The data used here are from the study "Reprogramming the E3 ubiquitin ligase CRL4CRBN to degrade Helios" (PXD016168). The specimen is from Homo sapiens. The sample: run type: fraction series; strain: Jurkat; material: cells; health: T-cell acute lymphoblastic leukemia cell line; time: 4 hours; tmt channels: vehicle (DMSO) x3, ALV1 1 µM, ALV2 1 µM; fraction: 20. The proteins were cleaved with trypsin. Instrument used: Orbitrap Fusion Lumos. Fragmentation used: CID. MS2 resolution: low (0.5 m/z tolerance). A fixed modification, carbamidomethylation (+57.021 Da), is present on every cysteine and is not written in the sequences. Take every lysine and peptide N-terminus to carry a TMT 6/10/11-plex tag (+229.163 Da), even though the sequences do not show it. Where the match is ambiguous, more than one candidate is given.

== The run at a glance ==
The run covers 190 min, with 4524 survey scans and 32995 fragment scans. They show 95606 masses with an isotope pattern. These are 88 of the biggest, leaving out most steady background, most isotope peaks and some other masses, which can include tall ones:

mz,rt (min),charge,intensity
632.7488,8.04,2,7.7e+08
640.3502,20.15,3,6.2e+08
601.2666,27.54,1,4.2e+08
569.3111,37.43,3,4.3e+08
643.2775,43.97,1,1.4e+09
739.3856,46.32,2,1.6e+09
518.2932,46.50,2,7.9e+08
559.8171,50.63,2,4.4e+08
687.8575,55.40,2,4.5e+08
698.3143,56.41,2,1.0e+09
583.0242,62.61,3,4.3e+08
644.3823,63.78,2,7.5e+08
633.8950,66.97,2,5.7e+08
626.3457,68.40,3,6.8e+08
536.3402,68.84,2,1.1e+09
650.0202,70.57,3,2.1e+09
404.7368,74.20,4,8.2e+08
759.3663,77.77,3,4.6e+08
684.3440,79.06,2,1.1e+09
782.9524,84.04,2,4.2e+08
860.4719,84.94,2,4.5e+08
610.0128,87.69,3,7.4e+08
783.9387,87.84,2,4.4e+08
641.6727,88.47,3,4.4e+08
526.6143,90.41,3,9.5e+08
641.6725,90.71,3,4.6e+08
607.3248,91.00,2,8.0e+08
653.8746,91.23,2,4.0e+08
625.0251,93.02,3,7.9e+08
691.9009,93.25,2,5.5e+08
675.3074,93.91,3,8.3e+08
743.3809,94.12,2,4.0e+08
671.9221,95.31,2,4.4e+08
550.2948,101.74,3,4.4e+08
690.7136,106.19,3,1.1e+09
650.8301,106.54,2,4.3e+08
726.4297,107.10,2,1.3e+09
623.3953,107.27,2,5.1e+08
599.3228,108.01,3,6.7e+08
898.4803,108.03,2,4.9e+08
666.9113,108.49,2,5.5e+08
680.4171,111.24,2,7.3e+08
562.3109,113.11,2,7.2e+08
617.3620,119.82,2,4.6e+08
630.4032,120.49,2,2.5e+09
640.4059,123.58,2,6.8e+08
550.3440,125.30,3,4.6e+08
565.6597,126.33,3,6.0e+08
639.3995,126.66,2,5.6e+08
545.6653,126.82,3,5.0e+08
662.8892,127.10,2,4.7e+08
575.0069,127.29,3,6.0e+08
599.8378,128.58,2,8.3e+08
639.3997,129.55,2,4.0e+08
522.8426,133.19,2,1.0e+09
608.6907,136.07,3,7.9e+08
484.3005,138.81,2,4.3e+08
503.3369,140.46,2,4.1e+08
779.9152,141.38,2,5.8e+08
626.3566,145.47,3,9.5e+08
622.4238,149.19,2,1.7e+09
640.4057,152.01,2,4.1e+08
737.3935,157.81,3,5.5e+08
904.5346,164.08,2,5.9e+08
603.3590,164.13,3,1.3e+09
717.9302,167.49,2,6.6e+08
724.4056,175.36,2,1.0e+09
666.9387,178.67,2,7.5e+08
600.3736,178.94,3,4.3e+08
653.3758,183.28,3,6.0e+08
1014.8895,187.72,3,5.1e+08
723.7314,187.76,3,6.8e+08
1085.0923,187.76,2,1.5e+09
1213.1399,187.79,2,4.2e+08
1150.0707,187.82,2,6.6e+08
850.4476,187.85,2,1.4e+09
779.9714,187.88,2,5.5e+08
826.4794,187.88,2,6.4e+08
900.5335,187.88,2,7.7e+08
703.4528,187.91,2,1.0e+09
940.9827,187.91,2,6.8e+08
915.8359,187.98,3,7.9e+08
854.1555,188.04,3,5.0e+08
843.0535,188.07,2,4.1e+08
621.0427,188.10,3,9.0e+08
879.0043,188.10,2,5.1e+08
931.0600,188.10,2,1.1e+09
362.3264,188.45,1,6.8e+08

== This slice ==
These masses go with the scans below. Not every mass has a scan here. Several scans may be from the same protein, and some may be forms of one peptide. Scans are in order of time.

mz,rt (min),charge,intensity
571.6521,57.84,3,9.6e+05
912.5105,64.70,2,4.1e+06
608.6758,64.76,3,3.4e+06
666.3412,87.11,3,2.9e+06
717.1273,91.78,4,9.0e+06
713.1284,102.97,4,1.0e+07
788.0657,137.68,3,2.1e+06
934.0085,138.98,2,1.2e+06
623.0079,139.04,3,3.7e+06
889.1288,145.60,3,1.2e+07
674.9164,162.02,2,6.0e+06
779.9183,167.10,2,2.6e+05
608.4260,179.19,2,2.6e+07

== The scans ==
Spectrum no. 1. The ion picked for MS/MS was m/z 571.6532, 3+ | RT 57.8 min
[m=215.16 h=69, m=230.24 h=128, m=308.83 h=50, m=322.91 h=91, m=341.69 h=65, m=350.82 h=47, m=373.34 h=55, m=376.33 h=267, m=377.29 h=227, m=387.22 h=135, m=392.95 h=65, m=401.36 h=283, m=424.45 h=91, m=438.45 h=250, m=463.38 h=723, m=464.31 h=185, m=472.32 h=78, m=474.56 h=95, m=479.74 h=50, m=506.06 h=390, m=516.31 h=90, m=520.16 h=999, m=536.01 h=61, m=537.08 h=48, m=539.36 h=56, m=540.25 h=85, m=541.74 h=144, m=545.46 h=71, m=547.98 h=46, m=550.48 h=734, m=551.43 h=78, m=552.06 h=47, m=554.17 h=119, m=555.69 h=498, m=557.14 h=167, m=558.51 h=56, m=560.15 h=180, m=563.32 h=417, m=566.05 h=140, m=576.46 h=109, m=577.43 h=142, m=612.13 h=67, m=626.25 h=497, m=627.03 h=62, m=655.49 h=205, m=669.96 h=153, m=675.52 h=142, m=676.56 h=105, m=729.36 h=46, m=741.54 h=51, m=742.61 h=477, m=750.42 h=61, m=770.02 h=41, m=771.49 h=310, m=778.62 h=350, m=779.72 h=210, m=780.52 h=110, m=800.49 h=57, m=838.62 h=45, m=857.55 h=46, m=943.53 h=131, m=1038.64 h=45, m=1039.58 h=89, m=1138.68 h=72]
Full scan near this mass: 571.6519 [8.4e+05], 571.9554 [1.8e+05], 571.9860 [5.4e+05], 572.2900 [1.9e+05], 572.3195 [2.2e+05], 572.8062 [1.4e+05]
Peak identities: {"b3^2": 322.91, "y1": 376.33, "b5^2": 438.45, "y2": 463.38, "y2 isotope": 464.31, "b6^2": 520.16, "y3-H2O": 558.51, "parent-H2O^3": 566.05, "y3": 576.46, "b8^2": 626.25, "y9-H2O^2": 655.49, "y4": 675.52, "y5": 838.62, "b5-H2O": 857.55, "b6": 1038.64}
Suggested sequence: REEACYVLSK [0.95]

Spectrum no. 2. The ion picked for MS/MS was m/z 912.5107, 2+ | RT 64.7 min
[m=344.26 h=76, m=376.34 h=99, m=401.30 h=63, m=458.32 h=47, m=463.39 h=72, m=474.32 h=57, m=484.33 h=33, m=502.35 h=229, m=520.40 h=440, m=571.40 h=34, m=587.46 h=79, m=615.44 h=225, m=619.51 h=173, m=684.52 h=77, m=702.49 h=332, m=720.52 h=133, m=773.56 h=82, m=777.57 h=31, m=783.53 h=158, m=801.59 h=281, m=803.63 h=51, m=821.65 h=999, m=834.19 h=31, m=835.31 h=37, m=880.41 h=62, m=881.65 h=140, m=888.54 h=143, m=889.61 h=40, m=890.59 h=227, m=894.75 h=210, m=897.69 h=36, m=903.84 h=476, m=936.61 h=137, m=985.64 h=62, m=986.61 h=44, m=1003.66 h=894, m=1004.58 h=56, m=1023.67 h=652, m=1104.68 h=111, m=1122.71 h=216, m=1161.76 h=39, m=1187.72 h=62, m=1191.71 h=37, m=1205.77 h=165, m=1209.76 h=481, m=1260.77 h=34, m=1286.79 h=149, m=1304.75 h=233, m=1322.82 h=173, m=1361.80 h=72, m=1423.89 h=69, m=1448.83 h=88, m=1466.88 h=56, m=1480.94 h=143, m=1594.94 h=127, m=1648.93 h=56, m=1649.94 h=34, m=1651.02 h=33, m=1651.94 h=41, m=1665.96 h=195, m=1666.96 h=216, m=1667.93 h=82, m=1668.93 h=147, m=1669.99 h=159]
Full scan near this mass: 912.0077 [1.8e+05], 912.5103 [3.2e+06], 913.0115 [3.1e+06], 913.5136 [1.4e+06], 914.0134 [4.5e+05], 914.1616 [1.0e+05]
Peak identities: {"b1": 344.26, "y1": 376.34, "b2": 401.30, "y2": 463.39, "a3": 474.32, "b3-H2O": 484.33, "b3": 502.35, "y3": 520.40, "a4": 587.46, "b4": 615.44, "y4": 619.51, "b5-H2O": 684.52, "b5": 702.49, "y5": 720.52, "a6": 773.56, "b6-H2O": 783.53, "b6": 801.59, "y6-H2O": 803.63, "y6": 821.65, "b7": 888.54, "b7 isotope": 889.61, "parent-H2O^2": 903.84, "y7": 936.61, "b8-H2O": 985.64, "b8": 1003.66, "b8 isotope": 1004.58, "y8": 1023.67, "b9": 1104.68, "y9": 1122.71, "b10-H2O": 1187.72, "y10-H2O": 1191.71, "b10": 1205.77, "y10": 1209.76, "b11-H2O": 1286.79, "b11": 1304.75, "y11": 1322.82, "b12": 1361.80, "y12": 1423.89, "b13": 1448.83, "y13": 1480.94}
Suggested sequence: NGTLSVSDTTVGSK [0.99]

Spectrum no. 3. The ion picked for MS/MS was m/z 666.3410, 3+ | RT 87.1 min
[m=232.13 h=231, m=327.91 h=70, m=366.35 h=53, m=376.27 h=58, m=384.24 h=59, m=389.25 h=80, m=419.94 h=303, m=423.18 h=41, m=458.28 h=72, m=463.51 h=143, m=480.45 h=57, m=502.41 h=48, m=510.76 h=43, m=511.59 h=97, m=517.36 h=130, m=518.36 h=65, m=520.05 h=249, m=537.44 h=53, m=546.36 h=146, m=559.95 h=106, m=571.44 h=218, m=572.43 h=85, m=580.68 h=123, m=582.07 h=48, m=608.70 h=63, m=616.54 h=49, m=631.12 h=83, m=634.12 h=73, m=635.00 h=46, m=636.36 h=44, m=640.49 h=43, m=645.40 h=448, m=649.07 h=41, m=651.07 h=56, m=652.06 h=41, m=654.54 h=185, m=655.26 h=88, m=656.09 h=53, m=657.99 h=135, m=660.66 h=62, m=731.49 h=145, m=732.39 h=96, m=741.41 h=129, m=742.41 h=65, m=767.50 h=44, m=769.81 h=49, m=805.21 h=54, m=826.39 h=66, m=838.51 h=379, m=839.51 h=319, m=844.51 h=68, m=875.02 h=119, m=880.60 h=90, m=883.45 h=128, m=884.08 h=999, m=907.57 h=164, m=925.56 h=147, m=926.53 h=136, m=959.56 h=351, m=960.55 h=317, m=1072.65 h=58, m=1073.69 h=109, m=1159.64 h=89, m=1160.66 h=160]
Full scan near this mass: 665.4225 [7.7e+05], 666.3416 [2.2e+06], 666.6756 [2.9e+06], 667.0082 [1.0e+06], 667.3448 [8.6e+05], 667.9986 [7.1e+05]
Peak identities: {"y2": 232.13, "y6^2": 327.91, "y8^2": 419.94, "b2": 458.28, "y9^2": 463.51, "y5": 517.36, "y10^2": 520.05, "b3": 571.44, "b3 isotope": 572.43, "b8^2": 580.68, "y12^2": 634.12, "y6-H2O": 636.36, "y6": 654.54, "b4": 731.49, "y7": 741.41, "y7 isotope": 742.41, "y8": 838.51, "b5": 844.51, "b14^2": 883.45, "y9": 925.56, "b6": 959.56, "b7": 1072.65, "b8": 1159.64}
Suggested sequence: NNICLDLSPSHGLDGR [0.99]

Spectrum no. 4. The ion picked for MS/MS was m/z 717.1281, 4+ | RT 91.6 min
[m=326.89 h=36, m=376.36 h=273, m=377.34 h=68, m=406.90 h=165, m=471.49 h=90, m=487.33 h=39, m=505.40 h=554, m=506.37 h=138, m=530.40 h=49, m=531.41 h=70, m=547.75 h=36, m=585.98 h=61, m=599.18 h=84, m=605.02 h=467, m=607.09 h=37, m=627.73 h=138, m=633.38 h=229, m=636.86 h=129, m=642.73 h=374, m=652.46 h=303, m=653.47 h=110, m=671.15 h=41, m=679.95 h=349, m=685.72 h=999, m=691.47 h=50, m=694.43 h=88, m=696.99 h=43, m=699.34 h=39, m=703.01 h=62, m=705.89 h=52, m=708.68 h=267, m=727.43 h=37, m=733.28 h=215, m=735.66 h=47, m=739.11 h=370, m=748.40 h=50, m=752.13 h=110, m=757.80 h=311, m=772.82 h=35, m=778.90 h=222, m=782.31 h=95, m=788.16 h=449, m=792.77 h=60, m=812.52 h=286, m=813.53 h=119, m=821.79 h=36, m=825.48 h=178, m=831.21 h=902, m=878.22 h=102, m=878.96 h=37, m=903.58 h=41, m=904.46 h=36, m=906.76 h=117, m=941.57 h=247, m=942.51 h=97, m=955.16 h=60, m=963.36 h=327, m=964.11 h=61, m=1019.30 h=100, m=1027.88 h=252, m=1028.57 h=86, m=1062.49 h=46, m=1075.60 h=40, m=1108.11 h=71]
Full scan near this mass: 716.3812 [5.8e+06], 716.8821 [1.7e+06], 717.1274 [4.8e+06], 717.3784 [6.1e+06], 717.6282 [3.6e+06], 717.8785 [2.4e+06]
Peak identities: {"y3^2": 326.89, "y1": 376.36, "y1 isotope": 377.34, "y4^2": 406.90, "y5^2": 471.49, "y2-H2O": 487.33, "y2": 505.40, "y2 isotope": 506.37, "b12^3": 605.02, "b6^2": 607.09, "b13^3": 642.73, "y3": 652.46, "y3 isotope": 653.47, "b7^2": 671.15, "b14^3": 685.72, "b8^2": 735.66, "b15^3": 739.11, "b16^3": 788.16, "y4": 812.52, "y4 isotope": 813.53, "b17^3": 831.21, "b11^2": 878.22, "b12^2": 906.76, "y5": 941.57, "y5 isotope": 942.51, "b13^2": 963.36, "b14^2": 1027.88}
Suggested sequence: KHDIM(ox)IQENGNGLECFEK [0.99]

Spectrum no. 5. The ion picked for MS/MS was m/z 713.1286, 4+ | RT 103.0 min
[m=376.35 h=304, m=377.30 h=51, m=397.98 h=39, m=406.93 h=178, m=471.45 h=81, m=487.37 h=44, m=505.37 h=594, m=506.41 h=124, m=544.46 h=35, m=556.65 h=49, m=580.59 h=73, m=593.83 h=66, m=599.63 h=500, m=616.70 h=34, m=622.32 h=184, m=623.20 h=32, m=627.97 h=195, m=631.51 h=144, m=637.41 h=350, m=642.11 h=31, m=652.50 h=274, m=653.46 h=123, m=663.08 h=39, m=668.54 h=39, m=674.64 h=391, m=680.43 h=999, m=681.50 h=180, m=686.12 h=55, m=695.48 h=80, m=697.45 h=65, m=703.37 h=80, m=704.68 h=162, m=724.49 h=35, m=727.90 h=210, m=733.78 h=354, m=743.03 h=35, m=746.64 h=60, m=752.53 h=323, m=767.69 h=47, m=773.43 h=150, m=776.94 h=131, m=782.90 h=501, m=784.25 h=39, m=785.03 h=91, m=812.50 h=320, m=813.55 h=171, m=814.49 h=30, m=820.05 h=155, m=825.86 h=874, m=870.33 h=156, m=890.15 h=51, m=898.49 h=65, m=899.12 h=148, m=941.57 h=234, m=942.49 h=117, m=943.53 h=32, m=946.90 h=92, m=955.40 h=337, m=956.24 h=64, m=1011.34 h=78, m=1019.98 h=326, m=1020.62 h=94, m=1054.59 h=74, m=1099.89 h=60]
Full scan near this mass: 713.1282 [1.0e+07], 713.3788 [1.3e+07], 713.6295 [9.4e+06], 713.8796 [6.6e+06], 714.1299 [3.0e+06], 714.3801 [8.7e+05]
Compared with scan 4, this peptide measures about 16.00 Da lighter. Shared peaks include scan 4's y1, y2, y3, y4, y4^2, y5 and y5^2. Moved by the same mass, divided by the ion's charge: that scan's b7^2 to 663.08, b11^2 to 870.33, b12^2 to 898.49, b13^2 to 955.40, b13^3 to 637.41.
Peak identities: {"y1": 376.35, "y1 isotope": 377.30, "y4^2": 406.93, "y5^2": 471.45, "y2-H2O": 487.37, "y2": 505.37, "y2 isotope": 506.41, "b13^3": 637.41, "y9^2": 642.11, "y3": 652.50, "y3 isotope": 653.46, "b7^2": 663.08, "b14^3": 680.43, "b2": 724.49, "b15^3": 733.78, "y4": 812.50, "y4 isotope": 813.55, "b17^3": 825.86, "b11^2": 870.33, "b12^2": 898.49, "y5": 941.57, "y5 isotope": 942.49, "b13^2": 955.40, "b14^2": 1019.98, "y6": 1054.59}
Suggested sequence: KHDIMIQENGNGLECFEK [0.99]

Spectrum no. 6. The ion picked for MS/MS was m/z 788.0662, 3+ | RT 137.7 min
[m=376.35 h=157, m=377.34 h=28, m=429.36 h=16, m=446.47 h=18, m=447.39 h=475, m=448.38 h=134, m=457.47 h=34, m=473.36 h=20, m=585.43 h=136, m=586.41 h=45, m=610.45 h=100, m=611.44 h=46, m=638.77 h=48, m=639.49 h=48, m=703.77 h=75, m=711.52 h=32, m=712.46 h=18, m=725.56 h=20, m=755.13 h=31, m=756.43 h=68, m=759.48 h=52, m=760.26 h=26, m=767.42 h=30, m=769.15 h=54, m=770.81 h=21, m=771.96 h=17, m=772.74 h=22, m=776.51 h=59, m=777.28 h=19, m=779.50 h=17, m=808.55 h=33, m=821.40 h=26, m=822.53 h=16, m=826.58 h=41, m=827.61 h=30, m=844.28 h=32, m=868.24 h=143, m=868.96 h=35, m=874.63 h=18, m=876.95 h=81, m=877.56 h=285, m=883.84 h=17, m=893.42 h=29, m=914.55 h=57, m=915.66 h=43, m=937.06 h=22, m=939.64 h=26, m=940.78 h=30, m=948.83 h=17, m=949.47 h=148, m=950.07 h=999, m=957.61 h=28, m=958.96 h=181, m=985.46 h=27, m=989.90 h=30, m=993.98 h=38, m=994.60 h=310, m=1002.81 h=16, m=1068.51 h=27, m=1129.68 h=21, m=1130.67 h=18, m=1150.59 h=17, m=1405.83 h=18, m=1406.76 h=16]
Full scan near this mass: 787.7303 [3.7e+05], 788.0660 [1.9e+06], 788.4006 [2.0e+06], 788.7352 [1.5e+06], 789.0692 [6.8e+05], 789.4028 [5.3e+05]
Peak identities: {"y1": 376.35, "y1 isotope": 377.34, "y2": 447.39, "y2 isotope": 448.38, "b2": 457.47, "b3": 585.43, "b3 isotope": 586.41, "y3": 610.45, "y3 isotope": 611.44, "y4": 711.52, "y4 isotope": 712.46, "b11^2": 769.15, "y5-H2O": 808.55, "b13-H2O^2": 868.24, "b13^2": 876.95, "b6": 914.55, "y6-H2O": 939.64, "b14-H2O^2": 949.47, "y6": 957.61, "y7-H2O": 1068.51, "b8": 1129.68, "b8 isotope": 1130.67, "b10": 1405.83, "b10 isotope": 1406.76}
Suggested sequence: QVQPTMSQFEMDTYAK [0.99]

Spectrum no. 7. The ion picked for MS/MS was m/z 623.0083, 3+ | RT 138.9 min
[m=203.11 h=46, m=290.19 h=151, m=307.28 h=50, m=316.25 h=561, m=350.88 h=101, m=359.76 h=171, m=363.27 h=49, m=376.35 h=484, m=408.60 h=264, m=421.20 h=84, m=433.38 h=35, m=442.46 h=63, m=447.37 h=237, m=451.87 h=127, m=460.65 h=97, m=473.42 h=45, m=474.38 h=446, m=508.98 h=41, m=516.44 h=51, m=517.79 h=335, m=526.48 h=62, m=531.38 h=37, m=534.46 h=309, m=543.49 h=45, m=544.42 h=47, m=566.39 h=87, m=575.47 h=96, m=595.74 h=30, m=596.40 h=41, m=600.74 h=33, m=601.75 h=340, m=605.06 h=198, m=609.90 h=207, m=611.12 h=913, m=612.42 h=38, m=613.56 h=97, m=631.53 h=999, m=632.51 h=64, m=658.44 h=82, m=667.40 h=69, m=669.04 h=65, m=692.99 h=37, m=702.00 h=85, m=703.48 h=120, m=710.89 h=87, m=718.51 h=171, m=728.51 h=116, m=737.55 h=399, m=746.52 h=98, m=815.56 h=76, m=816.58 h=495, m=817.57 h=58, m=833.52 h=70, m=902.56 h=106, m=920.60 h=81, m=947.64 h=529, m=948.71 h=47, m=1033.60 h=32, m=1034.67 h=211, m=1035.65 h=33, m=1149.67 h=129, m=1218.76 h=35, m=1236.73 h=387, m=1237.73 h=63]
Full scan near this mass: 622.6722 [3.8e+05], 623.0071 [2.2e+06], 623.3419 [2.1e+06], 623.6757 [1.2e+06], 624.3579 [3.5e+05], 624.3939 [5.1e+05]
Peak identities: {"y4^2": 316.25, "y5^2": 359.76, "y1": 376.35, "b2": 442.46, "y2": 447.37, "y7-H2O^2": 451.87, "y7^2": 460.65, "b6^2": 474.38, "b7-H2O^2": 508.98, "y3-H2O": 516.44, "b7^2": 517.79, "y8^2": 526.48, "y3": 534.46, "b3": 543.49, "b8-H2O^2": 566.39, "b8^2": 575.47, "b9-H2O^2": 609.90, "y4-H2O": 613.56, "y4": 631.53, "y4 isotope": 632.51, "b10-H2O^2": 658.44, "b10^2": 667.40, "b11-H2O^2": 702.00, "b4": 703.48, "b11^2": 710.89, "y5": 718.51, "b12-H2O^2": 737.55, "b12^2": 746.52, "y6-H2O": 815.56, "b5": 816.58, "b5 isotope": 817.57, "y6": 833.52, "y7-H2O": 902.56, "y7": 920.60, "b6": 947.64, "b6 isotope": 948.71, "y8-H2O": 1033.60, "b7": 1034.67, "b7 isotope": 1035.65, "b8": 1149.67, "b9-H2O": 1218.76, "b9": 1236.73, "b9 isotope": 1237.73}
Suggested sequence: VLTCIMSDSPSAK [0.99]

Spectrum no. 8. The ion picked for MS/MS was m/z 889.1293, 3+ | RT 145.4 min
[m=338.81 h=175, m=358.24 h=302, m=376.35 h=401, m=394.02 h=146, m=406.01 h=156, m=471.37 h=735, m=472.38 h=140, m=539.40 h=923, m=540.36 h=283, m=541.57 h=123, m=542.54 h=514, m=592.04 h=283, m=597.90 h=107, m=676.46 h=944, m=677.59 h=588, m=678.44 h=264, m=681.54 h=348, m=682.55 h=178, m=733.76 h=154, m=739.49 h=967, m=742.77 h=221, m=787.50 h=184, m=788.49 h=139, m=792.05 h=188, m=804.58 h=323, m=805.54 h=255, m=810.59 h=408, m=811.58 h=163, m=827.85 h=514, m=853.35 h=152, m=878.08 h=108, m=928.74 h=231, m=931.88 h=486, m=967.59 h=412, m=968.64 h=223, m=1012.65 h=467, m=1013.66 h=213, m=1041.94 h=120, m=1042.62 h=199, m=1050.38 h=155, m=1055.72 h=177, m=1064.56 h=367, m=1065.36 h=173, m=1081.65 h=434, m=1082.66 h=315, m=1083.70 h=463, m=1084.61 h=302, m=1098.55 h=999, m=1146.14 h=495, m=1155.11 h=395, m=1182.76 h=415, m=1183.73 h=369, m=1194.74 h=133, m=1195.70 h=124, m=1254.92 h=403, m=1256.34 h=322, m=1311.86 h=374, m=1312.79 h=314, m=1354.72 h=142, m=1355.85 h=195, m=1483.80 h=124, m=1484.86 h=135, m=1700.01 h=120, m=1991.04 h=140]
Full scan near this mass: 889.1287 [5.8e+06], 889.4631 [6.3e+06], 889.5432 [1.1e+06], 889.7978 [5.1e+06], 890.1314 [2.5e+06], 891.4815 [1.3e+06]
Peak identities: no assignments
Suggested sequence: unidentified

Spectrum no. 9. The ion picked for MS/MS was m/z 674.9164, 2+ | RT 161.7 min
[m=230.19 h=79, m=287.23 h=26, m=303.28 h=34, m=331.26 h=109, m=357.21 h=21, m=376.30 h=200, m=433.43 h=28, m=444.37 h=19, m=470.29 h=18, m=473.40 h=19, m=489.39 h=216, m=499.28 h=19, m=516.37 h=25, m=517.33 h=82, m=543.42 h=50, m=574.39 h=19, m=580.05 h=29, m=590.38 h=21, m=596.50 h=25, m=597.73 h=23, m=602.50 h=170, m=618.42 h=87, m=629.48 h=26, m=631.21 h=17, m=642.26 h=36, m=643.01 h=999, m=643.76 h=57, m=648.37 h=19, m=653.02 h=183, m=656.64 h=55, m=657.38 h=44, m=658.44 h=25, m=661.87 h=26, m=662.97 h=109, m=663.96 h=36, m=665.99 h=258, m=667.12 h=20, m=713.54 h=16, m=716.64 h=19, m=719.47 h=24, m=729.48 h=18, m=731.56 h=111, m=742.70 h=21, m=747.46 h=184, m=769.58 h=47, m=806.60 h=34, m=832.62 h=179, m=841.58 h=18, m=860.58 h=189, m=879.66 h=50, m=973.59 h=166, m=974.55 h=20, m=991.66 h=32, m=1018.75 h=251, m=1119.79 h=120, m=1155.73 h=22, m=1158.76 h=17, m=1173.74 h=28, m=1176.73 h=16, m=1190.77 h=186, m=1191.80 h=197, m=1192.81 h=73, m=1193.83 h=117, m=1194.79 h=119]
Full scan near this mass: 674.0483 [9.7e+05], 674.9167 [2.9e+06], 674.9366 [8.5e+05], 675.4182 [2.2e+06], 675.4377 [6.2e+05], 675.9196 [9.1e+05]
Peak identities: {"a1": 303.28, "b1": 331.26, "y1": 376.30, "y2 or a2": 489.39, "b2": 517.33, "a3": 590.38, "y3": 602.50, "b3": 618.42, "parent-H2O^2": 665.99, "y4-H2O": 713.54, "a4": 719.47, "y4": 731.56, "b4": 747.46, "y5": 832.62, "b5": 860.58, "b6": 973.59, "b6 isotope": 974.55, "y6": 1018.75}
Suggested sequence: TWTELLK [0.99]

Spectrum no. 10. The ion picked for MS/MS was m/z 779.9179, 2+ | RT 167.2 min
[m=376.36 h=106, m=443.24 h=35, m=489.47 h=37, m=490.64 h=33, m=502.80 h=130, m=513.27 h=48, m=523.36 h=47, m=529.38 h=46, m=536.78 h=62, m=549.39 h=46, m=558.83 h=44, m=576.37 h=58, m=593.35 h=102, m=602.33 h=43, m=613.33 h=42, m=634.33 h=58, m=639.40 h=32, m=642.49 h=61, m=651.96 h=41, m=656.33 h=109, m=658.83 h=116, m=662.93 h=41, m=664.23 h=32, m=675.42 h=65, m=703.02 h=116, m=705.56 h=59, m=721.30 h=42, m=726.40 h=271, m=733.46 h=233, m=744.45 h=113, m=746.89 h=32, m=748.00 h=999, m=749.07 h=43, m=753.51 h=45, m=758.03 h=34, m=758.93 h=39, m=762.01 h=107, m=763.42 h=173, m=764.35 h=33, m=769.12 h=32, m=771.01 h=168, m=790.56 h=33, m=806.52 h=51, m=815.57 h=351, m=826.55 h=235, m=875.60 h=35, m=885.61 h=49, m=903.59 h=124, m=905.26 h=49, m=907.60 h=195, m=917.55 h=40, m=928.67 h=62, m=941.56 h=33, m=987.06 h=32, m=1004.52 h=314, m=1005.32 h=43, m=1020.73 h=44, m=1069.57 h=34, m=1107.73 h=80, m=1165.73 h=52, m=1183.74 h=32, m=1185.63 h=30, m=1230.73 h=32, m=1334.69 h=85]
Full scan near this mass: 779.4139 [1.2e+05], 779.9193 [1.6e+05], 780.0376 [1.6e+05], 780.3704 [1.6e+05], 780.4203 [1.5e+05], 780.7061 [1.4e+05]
Peak identities: no assignments
Suggested sequence: unassigned

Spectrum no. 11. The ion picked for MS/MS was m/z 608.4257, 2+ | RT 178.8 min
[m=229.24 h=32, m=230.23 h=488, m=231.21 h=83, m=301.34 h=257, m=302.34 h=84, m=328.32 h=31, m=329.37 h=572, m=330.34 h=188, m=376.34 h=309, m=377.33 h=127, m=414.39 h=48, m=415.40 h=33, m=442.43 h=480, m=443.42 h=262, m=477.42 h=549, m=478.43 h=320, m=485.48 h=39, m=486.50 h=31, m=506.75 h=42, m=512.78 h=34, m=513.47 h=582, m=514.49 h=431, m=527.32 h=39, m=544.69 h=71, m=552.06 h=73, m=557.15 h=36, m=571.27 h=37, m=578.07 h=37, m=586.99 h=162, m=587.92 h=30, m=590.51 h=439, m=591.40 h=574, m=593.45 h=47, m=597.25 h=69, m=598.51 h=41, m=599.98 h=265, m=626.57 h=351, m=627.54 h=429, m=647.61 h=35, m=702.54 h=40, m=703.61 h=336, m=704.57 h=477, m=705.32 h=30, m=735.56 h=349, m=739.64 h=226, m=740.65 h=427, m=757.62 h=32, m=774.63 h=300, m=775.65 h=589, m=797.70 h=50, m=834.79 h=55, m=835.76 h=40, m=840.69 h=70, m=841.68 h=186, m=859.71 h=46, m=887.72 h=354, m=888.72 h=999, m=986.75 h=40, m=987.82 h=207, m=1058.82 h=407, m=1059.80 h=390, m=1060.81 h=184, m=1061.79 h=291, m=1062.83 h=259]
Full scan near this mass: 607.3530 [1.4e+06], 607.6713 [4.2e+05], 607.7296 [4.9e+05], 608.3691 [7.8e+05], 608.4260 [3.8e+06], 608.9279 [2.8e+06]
Peak identities: {"a1": 301.34, "b1": 329.37, "y1": 376.34, "a2": 414.39, "b2": 442.43, "y2": 477.42, "a3": 485.48, "b3": 513.47, "y3": 590.51, "a4": 598.51, "b4": 626.57, "y4": 703.61, "b5": 739.64, "y5-NH3": 757.62, "y5": 774.63, "b6": 840.69, "y6": 887.72}
Suggested sequence: VLALLTK [0.99]

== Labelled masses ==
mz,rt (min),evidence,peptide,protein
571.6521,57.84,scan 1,REEACYVLSK,NBEAL2
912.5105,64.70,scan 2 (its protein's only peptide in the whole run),NGTLSVSDTTVGSK,NOL10 (rests on one peptide)
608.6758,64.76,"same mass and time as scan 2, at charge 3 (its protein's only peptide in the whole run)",NGTLSVSDTTVGSK,NOL10 (rests on one peptide)
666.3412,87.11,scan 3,NNICLDLSPSHGLDGR,NBEAL2
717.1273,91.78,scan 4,KHDIM(ox)IQENGNGLECFEK,PPAT
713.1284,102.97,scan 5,KHDIMIQENGNGLECFEK,PPAT
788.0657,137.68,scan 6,QVQPTMSQFEMDTYAK,NBEAL2
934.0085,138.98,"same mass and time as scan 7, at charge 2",VLTCIMSDSPSAK,NBEAL2
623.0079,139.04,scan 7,VLTCIMSDSPSAK,NBEAL2
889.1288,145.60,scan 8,unknown,-
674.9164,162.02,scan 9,TWTELLK,GTF3A
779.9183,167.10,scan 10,unknown,-
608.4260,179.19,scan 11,VLALLTK,NBEAL2

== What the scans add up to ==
- Scans 1, 3, 6, 7 and 11: 5 peptides of Neurobeachin-like protein 2 (NBEAL2, Q6ZNJ1). These scans cover residues 107-113, 387-399, 856-871, 1615-1624 and 1717-1732 of its 2754 residues.